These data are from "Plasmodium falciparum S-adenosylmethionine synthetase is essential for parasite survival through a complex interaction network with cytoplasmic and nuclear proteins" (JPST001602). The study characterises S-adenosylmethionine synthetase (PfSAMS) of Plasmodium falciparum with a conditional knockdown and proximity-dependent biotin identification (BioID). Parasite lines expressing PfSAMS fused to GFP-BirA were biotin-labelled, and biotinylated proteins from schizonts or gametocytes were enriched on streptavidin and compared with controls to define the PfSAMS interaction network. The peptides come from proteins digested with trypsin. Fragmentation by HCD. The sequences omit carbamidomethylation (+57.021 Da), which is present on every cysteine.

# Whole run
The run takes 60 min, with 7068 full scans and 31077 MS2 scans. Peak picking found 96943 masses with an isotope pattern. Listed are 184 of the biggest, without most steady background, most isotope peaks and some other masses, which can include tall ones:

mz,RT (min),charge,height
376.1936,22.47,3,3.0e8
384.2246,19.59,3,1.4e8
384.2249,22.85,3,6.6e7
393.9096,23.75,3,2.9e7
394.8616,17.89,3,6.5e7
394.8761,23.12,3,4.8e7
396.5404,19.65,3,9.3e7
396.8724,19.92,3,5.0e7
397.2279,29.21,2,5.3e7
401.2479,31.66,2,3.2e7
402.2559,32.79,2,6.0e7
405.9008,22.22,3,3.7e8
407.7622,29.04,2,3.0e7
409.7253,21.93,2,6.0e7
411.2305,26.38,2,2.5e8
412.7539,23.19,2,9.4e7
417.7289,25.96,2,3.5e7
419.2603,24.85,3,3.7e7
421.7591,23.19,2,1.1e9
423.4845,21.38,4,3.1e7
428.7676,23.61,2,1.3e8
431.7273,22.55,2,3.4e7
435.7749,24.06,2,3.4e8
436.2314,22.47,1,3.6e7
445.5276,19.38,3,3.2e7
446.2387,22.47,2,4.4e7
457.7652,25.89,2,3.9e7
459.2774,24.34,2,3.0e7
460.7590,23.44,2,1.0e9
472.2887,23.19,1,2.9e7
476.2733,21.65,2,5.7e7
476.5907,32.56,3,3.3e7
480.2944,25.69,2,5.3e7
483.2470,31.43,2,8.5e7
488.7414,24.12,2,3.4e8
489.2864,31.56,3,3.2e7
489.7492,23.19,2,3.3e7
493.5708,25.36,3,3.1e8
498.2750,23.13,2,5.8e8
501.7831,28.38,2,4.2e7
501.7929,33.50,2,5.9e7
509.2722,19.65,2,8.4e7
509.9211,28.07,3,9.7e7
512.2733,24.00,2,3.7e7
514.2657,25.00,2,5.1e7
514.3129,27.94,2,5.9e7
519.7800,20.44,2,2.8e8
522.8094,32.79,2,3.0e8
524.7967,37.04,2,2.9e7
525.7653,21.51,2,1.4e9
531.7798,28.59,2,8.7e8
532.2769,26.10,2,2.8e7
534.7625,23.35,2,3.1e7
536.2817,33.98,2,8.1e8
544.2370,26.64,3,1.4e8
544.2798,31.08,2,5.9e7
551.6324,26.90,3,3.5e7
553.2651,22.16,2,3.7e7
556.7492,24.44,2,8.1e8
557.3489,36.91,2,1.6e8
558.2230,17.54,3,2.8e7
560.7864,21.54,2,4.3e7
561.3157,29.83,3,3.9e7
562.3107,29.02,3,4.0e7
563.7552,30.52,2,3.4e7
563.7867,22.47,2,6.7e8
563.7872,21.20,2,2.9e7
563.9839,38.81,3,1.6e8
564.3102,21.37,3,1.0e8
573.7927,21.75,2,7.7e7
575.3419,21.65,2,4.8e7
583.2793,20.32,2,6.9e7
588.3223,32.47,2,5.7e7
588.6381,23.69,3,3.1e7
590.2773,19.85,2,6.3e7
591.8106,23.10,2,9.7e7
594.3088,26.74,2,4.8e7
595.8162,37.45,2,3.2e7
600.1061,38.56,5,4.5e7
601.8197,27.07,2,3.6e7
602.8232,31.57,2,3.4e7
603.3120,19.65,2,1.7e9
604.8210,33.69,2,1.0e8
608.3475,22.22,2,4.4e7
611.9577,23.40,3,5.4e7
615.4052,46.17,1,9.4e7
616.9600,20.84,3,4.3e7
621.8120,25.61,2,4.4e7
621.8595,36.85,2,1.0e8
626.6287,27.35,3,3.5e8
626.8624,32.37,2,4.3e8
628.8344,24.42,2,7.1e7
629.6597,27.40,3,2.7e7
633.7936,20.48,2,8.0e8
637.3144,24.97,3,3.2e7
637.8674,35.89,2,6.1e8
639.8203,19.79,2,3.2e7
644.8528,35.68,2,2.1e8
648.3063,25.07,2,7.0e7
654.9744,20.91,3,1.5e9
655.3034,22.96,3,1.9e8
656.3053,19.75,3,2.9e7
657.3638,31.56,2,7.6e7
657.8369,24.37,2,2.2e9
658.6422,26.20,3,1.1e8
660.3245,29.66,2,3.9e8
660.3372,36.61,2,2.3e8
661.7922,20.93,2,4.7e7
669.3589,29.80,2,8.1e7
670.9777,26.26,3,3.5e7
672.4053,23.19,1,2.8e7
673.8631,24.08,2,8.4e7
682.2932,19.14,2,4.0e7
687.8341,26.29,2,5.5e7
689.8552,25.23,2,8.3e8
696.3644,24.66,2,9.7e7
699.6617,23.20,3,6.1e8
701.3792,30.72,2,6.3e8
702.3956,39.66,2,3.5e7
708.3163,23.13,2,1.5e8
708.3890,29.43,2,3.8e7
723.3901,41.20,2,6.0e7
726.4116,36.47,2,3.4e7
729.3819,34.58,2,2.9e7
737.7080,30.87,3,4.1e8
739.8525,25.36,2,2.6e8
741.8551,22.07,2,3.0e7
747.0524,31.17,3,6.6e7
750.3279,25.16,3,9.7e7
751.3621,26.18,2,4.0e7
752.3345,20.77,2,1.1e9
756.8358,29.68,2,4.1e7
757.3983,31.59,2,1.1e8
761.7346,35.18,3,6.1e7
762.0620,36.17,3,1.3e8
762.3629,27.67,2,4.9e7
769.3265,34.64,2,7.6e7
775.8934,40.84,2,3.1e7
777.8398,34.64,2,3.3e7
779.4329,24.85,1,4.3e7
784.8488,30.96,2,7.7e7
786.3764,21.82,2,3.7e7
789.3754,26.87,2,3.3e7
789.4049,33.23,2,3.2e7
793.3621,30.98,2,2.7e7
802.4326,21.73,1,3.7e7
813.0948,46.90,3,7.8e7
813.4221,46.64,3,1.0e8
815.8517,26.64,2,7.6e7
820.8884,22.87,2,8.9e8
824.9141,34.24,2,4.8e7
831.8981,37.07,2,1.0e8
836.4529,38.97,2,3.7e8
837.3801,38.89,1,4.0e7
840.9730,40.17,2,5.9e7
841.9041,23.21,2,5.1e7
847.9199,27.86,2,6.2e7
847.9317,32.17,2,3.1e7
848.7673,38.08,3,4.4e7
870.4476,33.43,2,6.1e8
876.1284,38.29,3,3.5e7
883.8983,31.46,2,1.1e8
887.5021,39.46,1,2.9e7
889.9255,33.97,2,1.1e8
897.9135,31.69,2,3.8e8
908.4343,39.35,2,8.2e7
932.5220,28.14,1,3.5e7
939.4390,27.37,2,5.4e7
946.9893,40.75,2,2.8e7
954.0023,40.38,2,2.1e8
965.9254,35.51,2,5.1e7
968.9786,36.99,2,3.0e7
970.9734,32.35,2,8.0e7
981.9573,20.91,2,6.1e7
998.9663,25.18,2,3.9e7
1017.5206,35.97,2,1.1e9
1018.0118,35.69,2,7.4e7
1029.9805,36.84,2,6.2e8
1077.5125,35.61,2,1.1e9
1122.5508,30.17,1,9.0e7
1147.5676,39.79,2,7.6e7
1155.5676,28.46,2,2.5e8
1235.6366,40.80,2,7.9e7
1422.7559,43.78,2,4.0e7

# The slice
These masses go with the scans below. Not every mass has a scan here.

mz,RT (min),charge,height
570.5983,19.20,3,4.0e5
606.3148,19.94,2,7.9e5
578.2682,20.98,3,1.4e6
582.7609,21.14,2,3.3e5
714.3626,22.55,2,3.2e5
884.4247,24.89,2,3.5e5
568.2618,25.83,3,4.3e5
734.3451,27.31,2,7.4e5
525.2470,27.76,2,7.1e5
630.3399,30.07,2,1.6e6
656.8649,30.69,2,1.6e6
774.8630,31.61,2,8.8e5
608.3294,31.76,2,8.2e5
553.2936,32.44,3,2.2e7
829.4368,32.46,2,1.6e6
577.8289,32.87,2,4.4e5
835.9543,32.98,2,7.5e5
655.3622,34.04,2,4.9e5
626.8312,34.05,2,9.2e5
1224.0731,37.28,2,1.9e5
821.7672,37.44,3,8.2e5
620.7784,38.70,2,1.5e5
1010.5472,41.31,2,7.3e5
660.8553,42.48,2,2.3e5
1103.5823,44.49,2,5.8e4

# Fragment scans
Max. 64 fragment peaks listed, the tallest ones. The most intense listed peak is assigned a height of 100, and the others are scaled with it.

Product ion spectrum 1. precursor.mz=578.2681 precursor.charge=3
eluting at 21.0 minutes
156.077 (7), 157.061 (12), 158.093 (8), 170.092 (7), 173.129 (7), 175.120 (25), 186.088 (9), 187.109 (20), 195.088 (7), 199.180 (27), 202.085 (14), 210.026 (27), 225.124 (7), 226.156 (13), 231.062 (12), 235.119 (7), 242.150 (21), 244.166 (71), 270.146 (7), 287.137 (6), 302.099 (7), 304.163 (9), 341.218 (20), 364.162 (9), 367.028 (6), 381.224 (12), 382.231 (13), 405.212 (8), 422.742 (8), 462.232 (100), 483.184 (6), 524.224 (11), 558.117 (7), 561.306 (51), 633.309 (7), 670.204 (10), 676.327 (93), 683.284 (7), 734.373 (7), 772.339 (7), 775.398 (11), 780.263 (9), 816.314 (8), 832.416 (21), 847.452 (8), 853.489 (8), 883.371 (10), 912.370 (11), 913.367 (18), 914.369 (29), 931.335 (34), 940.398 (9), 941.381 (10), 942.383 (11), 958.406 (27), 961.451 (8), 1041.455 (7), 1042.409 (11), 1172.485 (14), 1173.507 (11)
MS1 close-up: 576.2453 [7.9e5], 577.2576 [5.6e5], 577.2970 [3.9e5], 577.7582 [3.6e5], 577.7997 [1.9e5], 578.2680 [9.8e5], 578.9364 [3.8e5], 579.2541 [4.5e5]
Peak labels: y1 175.120; y2 304.163; y3 405.212; y4 462.232; y5 561.306; y6 676.327; y7 775.398; y8 832.416; y9 961.451; b2 202.085; b5 524.224; b7 772.339; b9 958.406; y1-NH3 158.093; y2-NH3 287.137; b8-H2O 883.371; b9-H2O 940.398; b9-NH3 941.381; int QG 186.088; int GH 195.088; b9-NH3 M+1 942.383
Proposed sequence: SNQGHTFEGVDVGTER
Certainty: 0.99

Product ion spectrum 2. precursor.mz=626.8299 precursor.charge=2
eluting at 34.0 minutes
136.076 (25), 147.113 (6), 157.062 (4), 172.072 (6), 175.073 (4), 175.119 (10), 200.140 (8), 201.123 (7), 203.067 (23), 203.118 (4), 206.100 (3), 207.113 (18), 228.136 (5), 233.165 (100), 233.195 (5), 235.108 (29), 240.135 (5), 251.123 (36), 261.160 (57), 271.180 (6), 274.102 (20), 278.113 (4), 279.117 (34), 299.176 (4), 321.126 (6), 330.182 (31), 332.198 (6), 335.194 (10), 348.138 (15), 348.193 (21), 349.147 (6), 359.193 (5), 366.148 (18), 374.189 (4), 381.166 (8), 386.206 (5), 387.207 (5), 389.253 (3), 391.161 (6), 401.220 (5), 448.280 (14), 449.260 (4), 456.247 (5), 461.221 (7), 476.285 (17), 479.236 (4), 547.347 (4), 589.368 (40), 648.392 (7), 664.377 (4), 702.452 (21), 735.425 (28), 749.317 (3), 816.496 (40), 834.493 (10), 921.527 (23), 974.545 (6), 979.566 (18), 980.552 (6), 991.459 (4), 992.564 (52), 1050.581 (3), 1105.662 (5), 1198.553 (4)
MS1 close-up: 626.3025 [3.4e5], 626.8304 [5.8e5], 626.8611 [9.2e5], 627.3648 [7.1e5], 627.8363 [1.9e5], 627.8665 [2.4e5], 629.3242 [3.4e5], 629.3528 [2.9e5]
Peak labels: y1 175.119; y3 389.253; y4 476.285; y5 589.368; y6 702.452; y7 816.496; y8 979.566; y9 1050.581; b2 203.067; b3 274.102; y2-NH3 271.180; a2 175.073; imm. Y 136.076
Proposed sequence: SDAYNILSTLR
Certainty: 0.99
Likely interfering peptide: FLASVSTVLTSK [z=2] - y1 147.113; b2 261.160; b3 332.198; y3 335.194; y4 448.280; y5 547.347; y6 648.392; y7 735.425; y8 834.493; y9 921.527; y10 992.564

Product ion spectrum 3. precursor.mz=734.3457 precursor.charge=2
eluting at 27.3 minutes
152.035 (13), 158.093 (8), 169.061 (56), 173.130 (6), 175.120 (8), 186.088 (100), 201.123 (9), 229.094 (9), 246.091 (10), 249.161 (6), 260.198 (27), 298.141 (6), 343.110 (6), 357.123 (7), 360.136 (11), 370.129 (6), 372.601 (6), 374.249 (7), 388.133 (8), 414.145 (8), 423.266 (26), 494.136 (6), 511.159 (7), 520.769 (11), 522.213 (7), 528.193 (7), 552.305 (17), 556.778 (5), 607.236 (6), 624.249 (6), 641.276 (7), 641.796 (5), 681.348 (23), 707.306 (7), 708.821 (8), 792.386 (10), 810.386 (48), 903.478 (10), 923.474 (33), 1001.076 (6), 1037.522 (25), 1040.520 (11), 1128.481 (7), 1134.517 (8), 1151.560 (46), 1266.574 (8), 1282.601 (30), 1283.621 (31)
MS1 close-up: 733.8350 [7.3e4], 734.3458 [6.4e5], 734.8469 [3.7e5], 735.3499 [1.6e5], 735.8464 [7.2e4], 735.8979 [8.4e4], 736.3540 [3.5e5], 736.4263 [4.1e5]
Peak labels: y2 260.198; y3 423.266; y4 552.305; y5 681.348; y6 810.386; y7 923.474; y8 1037.522; y9 1151.560; y10 1282.601; b2 186.088; y6-H2O 792.386; b2-NH3 169.061; b4-NH3 414.145; b5-NH3 528.193; b6-NH3 641.276; a2 158.093; int NN 229.094; int MN 246.091; int MNN 360.136; int EEE-H2O 370.129; int EEE 388.133
Proposed sequence: GQMNNLEEEYLK
Certainty: 0.99

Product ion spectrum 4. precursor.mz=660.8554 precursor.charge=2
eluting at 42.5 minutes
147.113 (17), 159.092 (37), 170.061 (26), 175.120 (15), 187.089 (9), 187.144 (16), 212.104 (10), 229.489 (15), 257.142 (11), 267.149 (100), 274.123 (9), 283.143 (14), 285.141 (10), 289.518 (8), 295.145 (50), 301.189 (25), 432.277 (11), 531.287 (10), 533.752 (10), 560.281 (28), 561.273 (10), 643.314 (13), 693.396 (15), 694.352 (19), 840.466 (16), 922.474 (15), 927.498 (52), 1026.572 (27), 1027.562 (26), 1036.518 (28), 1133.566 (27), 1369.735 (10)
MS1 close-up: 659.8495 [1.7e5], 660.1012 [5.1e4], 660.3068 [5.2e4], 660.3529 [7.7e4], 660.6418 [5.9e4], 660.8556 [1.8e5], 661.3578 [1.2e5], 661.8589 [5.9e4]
Peak labels: y1 147.113; y6 693.396; y7 840.466; y8 927.498; y9 1026.572; b2 295.145; a2 267.149
Proposed sequence: FFVSFFNTALK
Certainty: 0.99

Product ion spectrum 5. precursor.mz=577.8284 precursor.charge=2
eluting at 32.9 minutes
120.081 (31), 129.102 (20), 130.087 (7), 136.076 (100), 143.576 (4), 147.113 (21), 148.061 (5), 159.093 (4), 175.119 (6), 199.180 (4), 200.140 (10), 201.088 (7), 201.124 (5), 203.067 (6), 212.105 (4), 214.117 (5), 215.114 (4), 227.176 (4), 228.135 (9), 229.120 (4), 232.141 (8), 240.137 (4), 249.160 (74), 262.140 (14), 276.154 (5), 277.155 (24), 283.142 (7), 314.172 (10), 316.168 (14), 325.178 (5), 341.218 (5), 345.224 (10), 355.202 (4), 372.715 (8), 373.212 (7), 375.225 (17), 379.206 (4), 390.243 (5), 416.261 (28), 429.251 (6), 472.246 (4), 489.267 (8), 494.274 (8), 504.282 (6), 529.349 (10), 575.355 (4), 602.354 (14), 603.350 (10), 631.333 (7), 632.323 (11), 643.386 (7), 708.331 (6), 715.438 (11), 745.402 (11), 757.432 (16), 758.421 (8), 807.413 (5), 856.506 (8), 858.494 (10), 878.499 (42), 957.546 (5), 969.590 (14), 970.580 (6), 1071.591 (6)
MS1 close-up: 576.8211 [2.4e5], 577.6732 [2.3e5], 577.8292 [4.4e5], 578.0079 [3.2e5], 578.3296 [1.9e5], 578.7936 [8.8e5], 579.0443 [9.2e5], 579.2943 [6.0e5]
Peak labels: y1 147.113; y2 276.154; y3 375.225; y4 489.267; y5 602.354; y6 715.438; y7 878.499; b2 277.155; y1-H2O 129.102; y1-NH3 130.087; y4-NH3 472.246; a2 249.160; int LL-CO 199.180; int LN-CO 200.140; int VE-CO 201.124; int NV 214.117; int LL 227.176; int LN 228.135; int VE 229.120; int LLN 341.218; int YLLN 504.282; imm. Y 136.076
Proposed sequence: YIYLLNVEK
Certainty: 0.99
Likely interfering peptide: QGVVQHLLVNNLAIGR [z=3] - y1 175.119; y2 232.141; y3 345.224; y4 416.261; y5 529.349; y6 643.386; y7 757.432; y8 856.506; y9 969.590

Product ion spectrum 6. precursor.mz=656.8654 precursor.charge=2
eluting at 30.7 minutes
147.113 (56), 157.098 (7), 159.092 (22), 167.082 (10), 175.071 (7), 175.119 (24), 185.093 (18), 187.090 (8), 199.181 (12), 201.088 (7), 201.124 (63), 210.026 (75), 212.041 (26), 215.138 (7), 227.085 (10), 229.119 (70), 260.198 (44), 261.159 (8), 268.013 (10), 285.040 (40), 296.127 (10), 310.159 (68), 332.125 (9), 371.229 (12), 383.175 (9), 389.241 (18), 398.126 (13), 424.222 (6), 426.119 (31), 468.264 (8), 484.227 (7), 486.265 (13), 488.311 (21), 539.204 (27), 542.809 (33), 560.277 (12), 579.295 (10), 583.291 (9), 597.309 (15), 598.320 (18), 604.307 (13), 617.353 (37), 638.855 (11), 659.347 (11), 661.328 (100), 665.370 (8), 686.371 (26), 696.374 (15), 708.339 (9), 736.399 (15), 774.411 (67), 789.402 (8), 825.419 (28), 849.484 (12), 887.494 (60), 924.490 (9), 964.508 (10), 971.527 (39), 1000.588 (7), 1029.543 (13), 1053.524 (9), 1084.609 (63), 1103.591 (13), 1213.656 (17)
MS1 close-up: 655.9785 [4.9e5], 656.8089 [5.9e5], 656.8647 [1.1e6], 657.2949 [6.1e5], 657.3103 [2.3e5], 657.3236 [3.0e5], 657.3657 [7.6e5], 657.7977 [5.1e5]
Peak labels: y1 147.113; y2 260.198; y3 389.241; y4 488.311; y5 617.353; y6 971.527; y6 2+ 486.265; y7 1084.609; y7 2+ 542.809; y8 1213.656; b2 229.119; b4 696.374; b5 825.419; b6 924.490; b7 1053.524; y3-H2O 371.229; y8-H2O 2+ 598.320; a2 201.124; int ELK[Biotin]-H2O 579.295; int K[Biotin]EV 583.291; int ELK[Biotin] 597.309
Proposed sequence: VELK[Biotin]EVEIK
Certainty: 0.90

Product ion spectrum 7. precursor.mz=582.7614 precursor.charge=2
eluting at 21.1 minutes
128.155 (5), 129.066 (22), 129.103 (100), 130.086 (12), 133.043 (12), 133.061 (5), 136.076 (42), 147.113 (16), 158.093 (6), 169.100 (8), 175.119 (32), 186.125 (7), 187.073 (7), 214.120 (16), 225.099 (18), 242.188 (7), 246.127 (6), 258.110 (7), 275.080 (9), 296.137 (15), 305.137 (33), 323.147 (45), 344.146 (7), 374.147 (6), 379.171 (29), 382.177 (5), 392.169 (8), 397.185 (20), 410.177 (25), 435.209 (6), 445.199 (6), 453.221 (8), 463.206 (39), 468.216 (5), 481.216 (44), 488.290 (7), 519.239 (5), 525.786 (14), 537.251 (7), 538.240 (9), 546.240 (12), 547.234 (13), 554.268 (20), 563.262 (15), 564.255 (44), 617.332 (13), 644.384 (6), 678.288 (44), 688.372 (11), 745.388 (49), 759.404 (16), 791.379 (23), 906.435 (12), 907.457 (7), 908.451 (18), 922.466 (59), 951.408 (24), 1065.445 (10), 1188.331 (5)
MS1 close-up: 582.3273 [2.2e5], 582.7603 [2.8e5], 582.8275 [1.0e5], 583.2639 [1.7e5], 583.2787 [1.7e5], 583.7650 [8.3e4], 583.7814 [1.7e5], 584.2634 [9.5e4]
Peak labels: y1 175.119; y4 563.262; y5 678.288; y6 791.379; y7 951.408; y8 1065.445; b2 214.120; b3 374.147; y1-NH3 158.093; y4-NH3 546.240; a2 186.125; imm. C(cam) 133.043
Proposed sequence: VNCIDCLDR
Certainty: 0.99

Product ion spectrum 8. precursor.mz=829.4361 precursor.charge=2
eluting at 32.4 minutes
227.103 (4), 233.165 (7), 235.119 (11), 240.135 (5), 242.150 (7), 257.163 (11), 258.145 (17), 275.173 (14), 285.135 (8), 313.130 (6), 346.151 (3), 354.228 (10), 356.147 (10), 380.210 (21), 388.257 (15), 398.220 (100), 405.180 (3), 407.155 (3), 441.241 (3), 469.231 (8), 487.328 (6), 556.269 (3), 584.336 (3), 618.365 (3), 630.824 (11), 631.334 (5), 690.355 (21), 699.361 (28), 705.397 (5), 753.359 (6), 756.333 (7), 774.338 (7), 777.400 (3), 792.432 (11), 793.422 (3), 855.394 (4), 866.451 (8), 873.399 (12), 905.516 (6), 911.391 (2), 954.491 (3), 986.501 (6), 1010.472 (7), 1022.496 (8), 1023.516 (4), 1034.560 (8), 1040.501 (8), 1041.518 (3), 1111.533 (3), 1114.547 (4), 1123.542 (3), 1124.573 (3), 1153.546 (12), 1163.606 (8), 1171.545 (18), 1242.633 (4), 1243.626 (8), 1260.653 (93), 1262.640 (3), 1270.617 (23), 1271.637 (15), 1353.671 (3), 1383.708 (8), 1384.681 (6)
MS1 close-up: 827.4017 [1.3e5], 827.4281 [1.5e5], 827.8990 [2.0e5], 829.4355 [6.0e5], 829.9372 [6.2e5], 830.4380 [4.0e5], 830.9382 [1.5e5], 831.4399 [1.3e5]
Peak labels: y2 275.173; y3 388.257; y4 487.328; y5 618.365; y6 705.397; y7 792.432; y8 905.516; y9 1034.560; y10 1163.606; y11 1260.653; y11 2+ 630.824; y12 2+ 699.361; b3 398.220; b6 753.359; b7 866.451; b9 1040.501; b10 1171.545; b11 1270.617; b12 1383.708; y2-H2O 257.163; y2-NH3 258.145; y11-H2O 1242.633; y11-NH3 1243.626; y12-H2O 2+ 690.355; b3-H2O 380.210; b9-H2O 1022.496; b10-H2O 1153.546; a2 233.165; int PE 227.103; int HP 235.119; int LQ 242.150; int FH 285.135; int PEE 356.147; int SSMV 405.180; int PEEI 469.231
Proposed sequence: LFHPEEISSMVLQK
Certainty: 0.99

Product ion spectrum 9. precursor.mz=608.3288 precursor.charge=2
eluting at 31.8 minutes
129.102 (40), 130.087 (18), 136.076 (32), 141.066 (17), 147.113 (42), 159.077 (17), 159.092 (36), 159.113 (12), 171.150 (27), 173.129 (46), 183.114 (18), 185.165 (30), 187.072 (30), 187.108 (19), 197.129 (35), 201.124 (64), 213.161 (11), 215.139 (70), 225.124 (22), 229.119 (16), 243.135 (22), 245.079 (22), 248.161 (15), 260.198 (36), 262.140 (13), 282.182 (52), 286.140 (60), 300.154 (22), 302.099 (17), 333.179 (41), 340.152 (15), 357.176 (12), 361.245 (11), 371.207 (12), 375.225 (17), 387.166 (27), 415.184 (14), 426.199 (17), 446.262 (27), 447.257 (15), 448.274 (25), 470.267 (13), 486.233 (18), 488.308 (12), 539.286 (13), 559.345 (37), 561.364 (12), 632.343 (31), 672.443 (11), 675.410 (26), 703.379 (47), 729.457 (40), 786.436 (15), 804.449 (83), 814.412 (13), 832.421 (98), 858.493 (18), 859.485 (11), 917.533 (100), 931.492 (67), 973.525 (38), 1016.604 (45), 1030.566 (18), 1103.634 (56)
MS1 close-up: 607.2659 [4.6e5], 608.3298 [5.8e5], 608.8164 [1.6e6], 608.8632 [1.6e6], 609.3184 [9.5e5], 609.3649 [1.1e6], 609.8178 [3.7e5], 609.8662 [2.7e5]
Peak labels: y1 147.113; y2 260.198; y3 375.225; y4 488.308; y5 559.345; y7 729.457; y8 858.493; y9 973.525; b2 243.135; y1-H2O 129.102; y1-NH3 130.087; b2-H2O 225.124; b3-H2O 340.152; a2 215.139; int EGL 300.154; int DEG 302.099; int LDEG 415.184
Proposed sequence: ELDEGLALDIK
Certainty: 0.99
Likely interfering peptide: ISVIENLSITK [z=2] - b2 201.124; y2 248.161; y3 361.245; y5 561.364; y7 804.449; y8 917.533; y9 1016.604; y10 1103.634

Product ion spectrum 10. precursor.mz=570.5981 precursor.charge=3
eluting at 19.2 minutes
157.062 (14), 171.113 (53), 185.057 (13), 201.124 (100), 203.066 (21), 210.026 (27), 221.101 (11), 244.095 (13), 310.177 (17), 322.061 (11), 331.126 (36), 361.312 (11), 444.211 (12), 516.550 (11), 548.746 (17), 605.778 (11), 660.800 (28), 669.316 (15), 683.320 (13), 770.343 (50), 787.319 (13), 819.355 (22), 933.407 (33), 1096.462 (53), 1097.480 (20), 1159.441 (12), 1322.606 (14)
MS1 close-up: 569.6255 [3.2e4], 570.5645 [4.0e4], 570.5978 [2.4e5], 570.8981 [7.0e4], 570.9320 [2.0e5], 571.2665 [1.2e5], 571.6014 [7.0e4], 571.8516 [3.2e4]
Peak labels: y2 310.177; y6 819.355; y7 933.407; y8 1096.462; y8 2+ 548.746; y10 2+ 669.316; y12 2+ 770.343; b2 171.113; y10-NH3 2+ 660.800; int SD-H2O 185.057; int SD 203.066; int DQ 244.095; int SDQ 331.126; int SDQL 444.211
Proposed sequence: AVSDQLYNHEENYK
Certainty: 0.90

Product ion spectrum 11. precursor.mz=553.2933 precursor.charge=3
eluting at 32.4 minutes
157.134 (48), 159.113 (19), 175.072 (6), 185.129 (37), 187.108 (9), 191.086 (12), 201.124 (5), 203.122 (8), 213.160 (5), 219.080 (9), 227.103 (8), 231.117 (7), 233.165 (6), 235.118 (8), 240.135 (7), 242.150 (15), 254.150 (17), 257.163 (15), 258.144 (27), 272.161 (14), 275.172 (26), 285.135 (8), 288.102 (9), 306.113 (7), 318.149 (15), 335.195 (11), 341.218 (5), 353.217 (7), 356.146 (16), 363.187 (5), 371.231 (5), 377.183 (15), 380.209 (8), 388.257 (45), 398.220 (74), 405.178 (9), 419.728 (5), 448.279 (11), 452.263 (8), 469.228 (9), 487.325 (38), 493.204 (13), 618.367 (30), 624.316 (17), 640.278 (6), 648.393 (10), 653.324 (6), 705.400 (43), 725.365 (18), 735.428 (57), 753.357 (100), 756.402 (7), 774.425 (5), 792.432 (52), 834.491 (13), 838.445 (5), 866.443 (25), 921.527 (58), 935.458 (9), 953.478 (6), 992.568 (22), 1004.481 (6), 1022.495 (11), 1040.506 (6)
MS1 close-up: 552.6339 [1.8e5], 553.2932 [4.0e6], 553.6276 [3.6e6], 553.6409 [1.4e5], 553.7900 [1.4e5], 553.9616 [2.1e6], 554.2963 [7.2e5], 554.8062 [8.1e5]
The same neutral mass as scan 8, at another charge and at about the same time. Shared peaks include that scan's b7, b9, y2, y3, y4, y5, y6 and y7.
Peak labels: y2 275.172; y3 388.257; y4 487.325; y5 618.367; y6 705.400; y7 792.432; b3 398.220; b5 624.316; b6 753.357; b6 2+ 377.183; b7 866.443; b8 953.478; b9 1040.506; y2-H2O 257.163; y2-NH3 258.144; y3-NH3 371.231; y7-H2O 774.425; b3-H2O 380.209; b8-H2O 935.458; b9-H2O 1022.495; a2 233.165; a6 725.365; a7 838.445; int SS 175.072; int SM-CO 191.086; int IS 201.124; int MV-CO 203.122; int VL 213.160; int SM 219.080; int PE 227.103; int MV 231.117; int HP 235.118; int LQ 242.150; int FH 285.135; int SSM-H2O 288.102; int SSM 306.113; int SMV 318.149; int VLQ 341.218; int PEE 356.146; int SSMV 405.178; int PEEI 469.228; int HPEE 493.204
Proposed sequence: LFHPEEISSMVLQK
Certainty: 0.99

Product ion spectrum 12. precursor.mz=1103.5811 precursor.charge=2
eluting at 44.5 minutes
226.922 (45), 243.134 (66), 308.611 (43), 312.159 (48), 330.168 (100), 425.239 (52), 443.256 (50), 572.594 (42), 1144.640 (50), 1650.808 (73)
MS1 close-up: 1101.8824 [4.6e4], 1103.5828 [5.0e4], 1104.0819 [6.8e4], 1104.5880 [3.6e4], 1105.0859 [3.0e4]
Peak labels: y11 1144.640; y15 1650.808; b2 243.134; b3 330.168; b4 443.256; b3-H2O 312.159; b4-H2O 425.239
Proposed sequence: IESLIYDDIEASQDIAAVLK
Certainty: 0.90

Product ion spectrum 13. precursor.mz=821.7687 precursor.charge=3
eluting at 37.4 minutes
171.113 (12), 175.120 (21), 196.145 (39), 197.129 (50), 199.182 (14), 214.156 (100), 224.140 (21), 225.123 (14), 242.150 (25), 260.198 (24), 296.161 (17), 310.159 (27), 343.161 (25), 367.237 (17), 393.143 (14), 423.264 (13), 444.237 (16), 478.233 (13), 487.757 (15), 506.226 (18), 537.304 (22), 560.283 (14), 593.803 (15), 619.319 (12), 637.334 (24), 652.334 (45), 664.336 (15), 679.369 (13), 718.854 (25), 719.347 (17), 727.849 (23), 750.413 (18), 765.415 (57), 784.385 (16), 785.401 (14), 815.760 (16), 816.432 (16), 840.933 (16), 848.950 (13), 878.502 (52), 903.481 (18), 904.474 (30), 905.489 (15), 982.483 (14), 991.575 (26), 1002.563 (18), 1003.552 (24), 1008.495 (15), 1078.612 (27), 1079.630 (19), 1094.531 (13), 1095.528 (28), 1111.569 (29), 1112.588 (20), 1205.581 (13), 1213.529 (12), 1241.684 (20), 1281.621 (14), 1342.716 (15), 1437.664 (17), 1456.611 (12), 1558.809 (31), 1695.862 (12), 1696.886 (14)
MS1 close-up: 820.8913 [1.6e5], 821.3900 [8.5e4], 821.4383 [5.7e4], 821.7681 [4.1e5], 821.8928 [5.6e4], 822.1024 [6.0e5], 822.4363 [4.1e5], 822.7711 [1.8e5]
Peak labels: y2 260.198; y3 423.264; y4 537.304; y5 652.334; y6 765.415; y7 878.502; y8 991.575; y9 1078.612; y10 1241.684; y11 1342.716; y13 1558.809; y14 1695.862; y19 2+ 1111.569; b2 242.150; b8 905.489; b2-H2O 224.140; b2-NH3 225.123; b3-NH3 296.161; b6-H2O 637.334; b7-H2O 750.413; b8-H2O 2+ 444.237; b9-H2O 2+ 487.757; b11-NH3 1205.581; b13-H2O 2+ 727.849; b14-H2O 2+ 784.385; b15-H2O 2+ 840.933; a2 214.156; parent-H2O 3+ 815.760; int AV 171.113; int VEN 343.161; int DNY 393.143; int IDNY 506.226
Proposed sequence: QIAVENIHSETYSLLIDNYIK
Certainty: 0.99

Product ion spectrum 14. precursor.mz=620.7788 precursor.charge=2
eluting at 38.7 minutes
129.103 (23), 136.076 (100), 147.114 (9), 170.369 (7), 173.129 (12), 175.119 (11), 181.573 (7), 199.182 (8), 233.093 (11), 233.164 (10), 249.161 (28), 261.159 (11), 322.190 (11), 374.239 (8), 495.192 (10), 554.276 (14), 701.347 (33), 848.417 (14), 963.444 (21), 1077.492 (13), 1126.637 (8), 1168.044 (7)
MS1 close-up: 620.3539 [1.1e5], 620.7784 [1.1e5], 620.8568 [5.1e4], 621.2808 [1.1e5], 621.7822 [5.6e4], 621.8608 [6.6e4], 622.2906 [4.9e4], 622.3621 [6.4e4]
Peak labels: y1 175.119; y2 322.190; y4 554.276; y5 701.347; y6 848.417; y7 963.444; y8 1077.492; imm. Y 136.076
Proposed sequence: YNDFFTMFR
Certainty: 0.99

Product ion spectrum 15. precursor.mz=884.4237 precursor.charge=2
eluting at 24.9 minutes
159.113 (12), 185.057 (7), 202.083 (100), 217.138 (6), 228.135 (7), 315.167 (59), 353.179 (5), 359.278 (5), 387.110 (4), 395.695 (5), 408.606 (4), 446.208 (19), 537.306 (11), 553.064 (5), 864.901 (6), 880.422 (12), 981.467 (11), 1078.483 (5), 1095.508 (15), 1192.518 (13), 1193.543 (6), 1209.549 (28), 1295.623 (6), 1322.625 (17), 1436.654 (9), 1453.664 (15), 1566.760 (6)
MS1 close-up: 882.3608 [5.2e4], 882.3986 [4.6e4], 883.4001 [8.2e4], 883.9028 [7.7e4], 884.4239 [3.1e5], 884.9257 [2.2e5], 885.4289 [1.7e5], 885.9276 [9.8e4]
Peak labels: y4 537.306; y7 880.422; y8 981.467; y9 1095.508; y10 1209.549; y11 1322.625; y12 1453.664; y13 1566.760; b2 202.083; b3 315.167; b4 446.208; y9-NH3 1078.483; y10-NH3 1192.518; y12-NH3 1436.654; b2-NH3 185.057; int NI 228.135
Proposed sequence: SNIMINNTNNDNYIK
Certainty: 0.99

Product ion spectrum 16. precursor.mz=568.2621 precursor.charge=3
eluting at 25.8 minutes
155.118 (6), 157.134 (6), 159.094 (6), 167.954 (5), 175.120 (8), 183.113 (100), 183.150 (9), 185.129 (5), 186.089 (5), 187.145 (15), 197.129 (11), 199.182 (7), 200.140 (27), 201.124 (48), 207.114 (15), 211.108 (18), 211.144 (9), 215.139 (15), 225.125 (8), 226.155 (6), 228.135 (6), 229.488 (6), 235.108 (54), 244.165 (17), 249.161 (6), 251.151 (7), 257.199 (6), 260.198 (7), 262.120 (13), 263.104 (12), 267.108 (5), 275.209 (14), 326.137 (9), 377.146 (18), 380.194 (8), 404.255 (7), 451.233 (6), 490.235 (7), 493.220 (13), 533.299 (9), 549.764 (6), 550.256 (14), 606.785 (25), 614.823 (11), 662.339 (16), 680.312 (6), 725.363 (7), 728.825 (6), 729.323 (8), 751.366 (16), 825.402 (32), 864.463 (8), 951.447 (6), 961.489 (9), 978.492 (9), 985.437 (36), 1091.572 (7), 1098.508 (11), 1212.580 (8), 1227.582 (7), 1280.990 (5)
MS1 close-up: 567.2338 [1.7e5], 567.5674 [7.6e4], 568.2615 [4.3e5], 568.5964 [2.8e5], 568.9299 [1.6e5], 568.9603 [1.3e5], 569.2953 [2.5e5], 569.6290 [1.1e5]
Peak labels: y2 275.209; y3 404.255; y4 533.299; y5 662.339; y6 825.402; y7 985.437; y7 2+ 493.220; y8 1098.508; y8 2+ 549.764; y9 1212.580; y9 2+ 606.785; y10 2+ 680.312; y2-H2O 257.199; y11-H2O 2+ 728.825; y11-NH3 2+ 729.323; b2-H2O 211.108; b3-H2O 326.137; a2 201.124; int DFN 377.146; int DFNL 490.235
Proposed sequence: EVDFNLCYEEEKK
Certainty: 0.99

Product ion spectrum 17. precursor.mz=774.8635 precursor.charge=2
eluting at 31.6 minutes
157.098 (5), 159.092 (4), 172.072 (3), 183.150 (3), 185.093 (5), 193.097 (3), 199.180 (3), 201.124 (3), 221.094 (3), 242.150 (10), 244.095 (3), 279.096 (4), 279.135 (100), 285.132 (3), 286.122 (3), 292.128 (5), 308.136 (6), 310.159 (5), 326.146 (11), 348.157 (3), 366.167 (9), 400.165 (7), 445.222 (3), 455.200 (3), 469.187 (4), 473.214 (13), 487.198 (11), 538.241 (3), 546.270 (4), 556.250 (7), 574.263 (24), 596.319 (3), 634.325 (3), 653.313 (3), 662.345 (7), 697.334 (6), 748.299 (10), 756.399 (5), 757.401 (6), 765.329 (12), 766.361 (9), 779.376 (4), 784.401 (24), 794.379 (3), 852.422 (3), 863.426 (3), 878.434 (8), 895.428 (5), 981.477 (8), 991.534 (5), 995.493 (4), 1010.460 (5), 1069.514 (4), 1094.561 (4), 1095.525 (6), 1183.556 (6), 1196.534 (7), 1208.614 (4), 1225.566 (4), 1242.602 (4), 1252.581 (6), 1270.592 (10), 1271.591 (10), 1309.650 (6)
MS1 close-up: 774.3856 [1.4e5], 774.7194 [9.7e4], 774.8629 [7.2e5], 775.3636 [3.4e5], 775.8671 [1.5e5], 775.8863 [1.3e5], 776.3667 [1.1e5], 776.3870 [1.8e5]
Peak labels: y2 279.135; y3 366.167; y7 765.329; b3 326.146; b4 473.214; b5 574.263; b7 784.401; b10 1069.514; b11 1183.556; b12 1270.592; y3-H2O 348.157; y7-NH3 748.299; b3-H2O 308.136; b4-H2O 455.200; b5-H2O 556.250; b6-H2O 653.313; b12-H2O 1252.581; a4 445.222; a5 546.270; a12 1242.602; int SP-CO 157.098; int GN 172.072; int SP 185.093; int PMG 286.122; int PMGN 400.165; int PMGNS 487.198; b12 M+1 1271.591
Proposed sequence: TSHFTPLPMGNSPY
Certainty: 0.99

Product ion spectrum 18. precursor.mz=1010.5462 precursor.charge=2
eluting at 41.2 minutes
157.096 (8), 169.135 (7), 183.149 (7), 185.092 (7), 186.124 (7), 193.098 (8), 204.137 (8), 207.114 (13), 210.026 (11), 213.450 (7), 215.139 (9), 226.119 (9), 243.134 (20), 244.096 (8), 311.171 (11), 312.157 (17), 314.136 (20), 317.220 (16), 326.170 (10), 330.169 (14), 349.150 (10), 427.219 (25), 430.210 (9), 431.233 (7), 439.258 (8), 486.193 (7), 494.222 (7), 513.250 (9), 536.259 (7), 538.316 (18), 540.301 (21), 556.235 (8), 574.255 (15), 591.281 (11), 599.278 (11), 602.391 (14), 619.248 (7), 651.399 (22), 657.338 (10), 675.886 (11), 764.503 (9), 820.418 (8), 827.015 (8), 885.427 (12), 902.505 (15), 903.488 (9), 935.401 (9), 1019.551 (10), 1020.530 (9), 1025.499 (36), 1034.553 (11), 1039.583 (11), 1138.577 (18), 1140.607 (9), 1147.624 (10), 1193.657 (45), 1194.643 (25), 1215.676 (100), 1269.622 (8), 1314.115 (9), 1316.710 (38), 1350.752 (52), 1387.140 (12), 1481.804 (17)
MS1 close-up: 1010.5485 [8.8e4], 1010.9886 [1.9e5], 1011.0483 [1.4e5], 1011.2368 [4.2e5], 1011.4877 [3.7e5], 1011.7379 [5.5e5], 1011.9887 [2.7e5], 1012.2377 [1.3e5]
Peak labels: y9 1019.551; y11 1215.676; y12 1316.710; b2 243.134; b3 330.169; b5 591.281; b3-H2O 312.157; b5-NH3 574.255; b8-NH3 885.427; a2 215.139; int PVN 311.171; int SFN 349.150; int PVNAQF 657.338
Proposed sequence: LESFNLTPVNAQFIDAIK
Certainty: 0.85
Not ruled out: none of these - 0.15

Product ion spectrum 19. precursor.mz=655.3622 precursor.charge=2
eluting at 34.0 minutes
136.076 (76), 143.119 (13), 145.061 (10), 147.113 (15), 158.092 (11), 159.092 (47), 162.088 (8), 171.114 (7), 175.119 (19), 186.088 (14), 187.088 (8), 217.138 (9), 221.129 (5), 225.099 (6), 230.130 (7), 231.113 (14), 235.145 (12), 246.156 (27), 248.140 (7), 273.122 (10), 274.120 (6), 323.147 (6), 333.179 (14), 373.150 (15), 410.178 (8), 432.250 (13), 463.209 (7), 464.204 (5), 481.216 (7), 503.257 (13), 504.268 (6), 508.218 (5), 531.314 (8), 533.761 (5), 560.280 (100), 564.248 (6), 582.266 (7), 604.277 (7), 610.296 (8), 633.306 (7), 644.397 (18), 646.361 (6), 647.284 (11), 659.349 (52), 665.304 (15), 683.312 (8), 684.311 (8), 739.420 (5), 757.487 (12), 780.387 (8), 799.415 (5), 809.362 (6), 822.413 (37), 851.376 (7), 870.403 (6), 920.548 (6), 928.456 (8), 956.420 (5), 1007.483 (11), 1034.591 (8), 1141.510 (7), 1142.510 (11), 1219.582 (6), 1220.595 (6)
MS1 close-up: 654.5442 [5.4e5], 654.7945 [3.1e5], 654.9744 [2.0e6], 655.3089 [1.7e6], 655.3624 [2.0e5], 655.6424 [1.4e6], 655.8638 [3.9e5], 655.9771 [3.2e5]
Peak labels: y1 147.113; y3 333.179; y4 432.250; y5 531.314; y6 644.397; y7 757.487; y8 920.548; y9 1034.591; b3-NH3 373.150; a2 248.140; parent-H2O 2+ 646.361; imm. Y 136.076
Proposed sequence: QFNYILVVGEK
Certainty: 0.99
Likely interfering peptide: NAHSATTWSGQYVGGAEAR [z=3] - y1 175.119; b2 186.088; y2 246.156; b3 323.147; b4 410.178; b5 481.216; y5 503.257; y6 560.280; b6 582.266; y7 659.349; b7 683.312; y8 822.413; b9 956.420; b11 1141.510

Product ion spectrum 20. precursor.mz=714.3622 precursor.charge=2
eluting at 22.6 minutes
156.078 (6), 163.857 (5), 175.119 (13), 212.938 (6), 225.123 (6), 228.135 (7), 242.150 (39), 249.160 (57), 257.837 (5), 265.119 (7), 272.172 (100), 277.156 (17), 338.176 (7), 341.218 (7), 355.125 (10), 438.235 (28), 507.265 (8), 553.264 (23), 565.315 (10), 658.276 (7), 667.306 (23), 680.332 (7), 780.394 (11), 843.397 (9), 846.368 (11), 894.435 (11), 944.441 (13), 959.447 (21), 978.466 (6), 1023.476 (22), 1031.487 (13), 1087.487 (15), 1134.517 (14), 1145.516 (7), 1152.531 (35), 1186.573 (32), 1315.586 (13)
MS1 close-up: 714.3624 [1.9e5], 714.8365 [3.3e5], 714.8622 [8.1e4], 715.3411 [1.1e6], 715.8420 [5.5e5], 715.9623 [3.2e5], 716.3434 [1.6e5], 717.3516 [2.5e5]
Peak labels: y1 175.119; y2 272.172; y7 846.368; y8 959.447; y9 1087.487; y10 1186.573; b2 242.150; b3 341.218; b2-NH3 225.123
Proposed sequence: IQVQLENESDPR
Certainty: 0.99

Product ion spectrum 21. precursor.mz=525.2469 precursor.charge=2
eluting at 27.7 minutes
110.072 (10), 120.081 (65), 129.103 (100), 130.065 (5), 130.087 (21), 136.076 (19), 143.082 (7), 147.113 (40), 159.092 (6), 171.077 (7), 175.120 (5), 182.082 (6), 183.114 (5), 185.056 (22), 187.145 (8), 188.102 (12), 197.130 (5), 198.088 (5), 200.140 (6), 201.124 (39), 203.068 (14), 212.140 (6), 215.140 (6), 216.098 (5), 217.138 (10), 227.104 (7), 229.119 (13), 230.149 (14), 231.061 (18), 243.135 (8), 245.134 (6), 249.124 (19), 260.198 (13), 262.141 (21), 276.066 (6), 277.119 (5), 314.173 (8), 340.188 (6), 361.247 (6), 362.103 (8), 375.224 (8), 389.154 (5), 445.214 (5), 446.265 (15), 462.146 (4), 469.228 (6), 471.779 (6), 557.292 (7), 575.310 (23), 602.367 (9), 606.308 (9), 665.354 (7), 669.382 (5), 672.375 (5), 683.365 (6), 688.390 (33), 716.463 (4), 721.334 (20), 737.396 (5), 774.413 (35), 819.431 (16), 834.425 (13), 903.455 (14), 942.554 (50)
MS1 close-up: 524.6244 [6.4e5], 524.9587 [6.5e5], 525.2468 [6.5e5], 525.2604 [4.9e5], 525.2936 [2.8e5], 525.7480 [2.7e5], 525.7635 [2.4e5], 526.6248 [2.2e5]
Peak labels: y1 147.113; y2 262.141; y3 375.224; y4 446.265; y5 575.310; y6 688.390; y7 819.431; b2 231.061; b3 362.103; y1-H2O 129.103; y1-NH3 130.087; y5-H2O 557.292; a2 203.068; int LEA 314.173; int MLEA 445.214
Proposed sequence: DDMLEAIDK
Certainty: 0.99

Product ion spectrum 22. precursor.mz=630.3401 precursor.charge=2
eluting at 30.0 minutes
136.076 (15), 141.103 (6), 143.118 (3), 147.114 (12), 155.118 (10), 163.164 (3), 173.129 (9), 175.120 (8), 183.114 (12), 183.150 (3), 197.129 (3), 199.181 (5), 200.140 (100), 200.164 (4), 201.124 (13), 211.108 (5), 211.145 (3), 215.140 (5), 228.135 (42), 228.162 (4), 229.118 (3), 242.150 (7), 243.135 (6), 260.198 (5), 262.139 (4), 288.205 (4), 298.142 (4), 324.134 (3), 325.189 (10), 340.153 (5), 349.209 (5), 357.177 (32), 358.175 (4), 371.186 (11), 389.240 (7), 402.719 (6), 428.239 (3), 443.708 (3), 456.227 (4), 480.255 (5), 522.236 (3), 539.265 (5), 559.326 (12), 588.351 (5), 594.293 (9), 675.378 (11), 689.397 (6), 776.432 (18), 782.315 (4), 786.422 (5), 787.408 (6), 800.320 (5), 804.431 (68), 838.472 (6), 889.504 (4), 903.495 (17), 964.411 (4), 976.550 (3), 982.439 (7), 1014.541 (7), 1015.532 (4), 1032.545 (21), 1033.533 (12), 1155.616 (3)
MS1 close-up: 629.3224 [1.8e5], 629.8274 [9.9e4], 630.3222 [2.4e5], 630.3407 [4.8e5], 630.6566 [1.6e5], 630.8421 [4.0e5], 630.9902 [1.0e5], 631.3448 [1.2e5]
Peak labels: y1 147.114; y3 349.209; y4 480.255; y5 594.293; y7 804.431; y7 2+ 402.719; y8 903.495; y9 1032.545; b2 228.135; b3 357.177; y7-H2O 786.422; y7-NH3 787.408; y9-H2O 1014.541; b2-NH3 211.108; b3-NH3 340.153; a2 200.140; int PL-CO 183.150; int VP 197.129; int EV-CO 201.124; int PL 211.145; int IE-CO 215.140; int EV 229.118; int IE 243.135; int PLN 325.189; int PLNM 456.227
Proposed sequence: NIEVPLNMTTK
Certainty: 0.99
Likely interfering peptide: EGHTPYDISLTSSNVLR [z=3] - y1 175.120; y2 288.205; b3 324.134; b5 522.236; y5 588.351; y6 675.378; y7 776.432; b7 800.320; y9 976.550

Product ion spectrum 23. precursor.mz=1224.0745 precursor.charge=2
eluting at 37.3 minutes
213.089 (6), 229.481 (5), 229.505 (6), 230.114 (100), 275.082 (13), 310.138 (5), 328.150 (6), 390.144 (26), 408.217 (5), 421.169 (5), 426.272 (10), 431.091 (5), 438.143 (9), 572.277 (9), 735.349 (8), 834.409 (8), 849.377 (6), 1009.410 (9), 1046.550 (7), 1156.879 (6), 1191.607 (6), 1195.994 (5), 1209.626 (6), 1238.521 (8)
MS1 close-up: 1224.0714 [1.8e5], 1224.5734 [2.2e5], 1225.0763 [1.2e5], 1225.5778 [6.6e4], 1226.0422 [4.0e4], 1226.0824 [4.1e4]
Peak labels: y2 230.114; y3 390.144; y10 1238.521; b5 426.272; b10 1046.550; b11 1209.626; y2-NH3 213.089; b11-H2O 1191.607; int NC 275.082; int PET-H2O 310.138; int PET 328.150; int YNC 438.143; int PETML 572.277
Proposed sequence: VLGVGVTYQEYPETMLYNCPN
Certainty: 0.90

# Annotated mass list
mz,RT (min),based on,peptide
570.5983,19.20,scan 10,AVSDQLYNHEENYK
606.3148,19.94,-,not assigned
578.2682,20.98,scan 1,SNQGHTFEGVDVGTER
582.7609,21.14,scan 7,VNCIDCLDR
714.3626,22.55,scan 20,IQVQLENESDPR
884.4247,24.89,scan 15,SNIMINNTNNDNYIK
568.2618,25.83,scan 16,EVDFNLCYEEEKK
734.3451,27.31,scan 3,GQMNNLEEEYLK
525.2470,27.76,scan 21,DDMLEAIDK
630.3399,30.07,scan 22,NIEVPLNMTTK
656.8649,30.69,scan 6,VELK[Biotin]EVEIK
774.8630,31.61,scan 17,TSHFTPLPMGNSPY
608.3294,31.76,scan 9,ELDEGLALDIK
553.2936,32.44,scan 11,LFHPEEISSMVLQK
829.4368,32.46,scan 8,LFHPEEISSMVLQK
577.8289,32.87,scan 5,YIYLLNVEK
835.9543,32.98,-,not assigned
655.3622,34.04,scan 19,QFNYILVVGEK
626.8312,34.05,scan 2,SDAYNILSTLR
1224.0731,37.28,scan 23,VLGVGVTYQEYPETMLYNCPN
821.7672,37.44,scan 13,QIAVENIHSETYSLLIDNYIK
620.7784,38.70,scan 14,YNDFFTMFR
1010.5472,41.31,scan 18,LESFNLTPVNAQFIDAIK
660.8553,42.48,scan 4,FFVSFFNTALK
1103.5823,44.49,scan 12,IESLIYDDIEASQDIAAVLK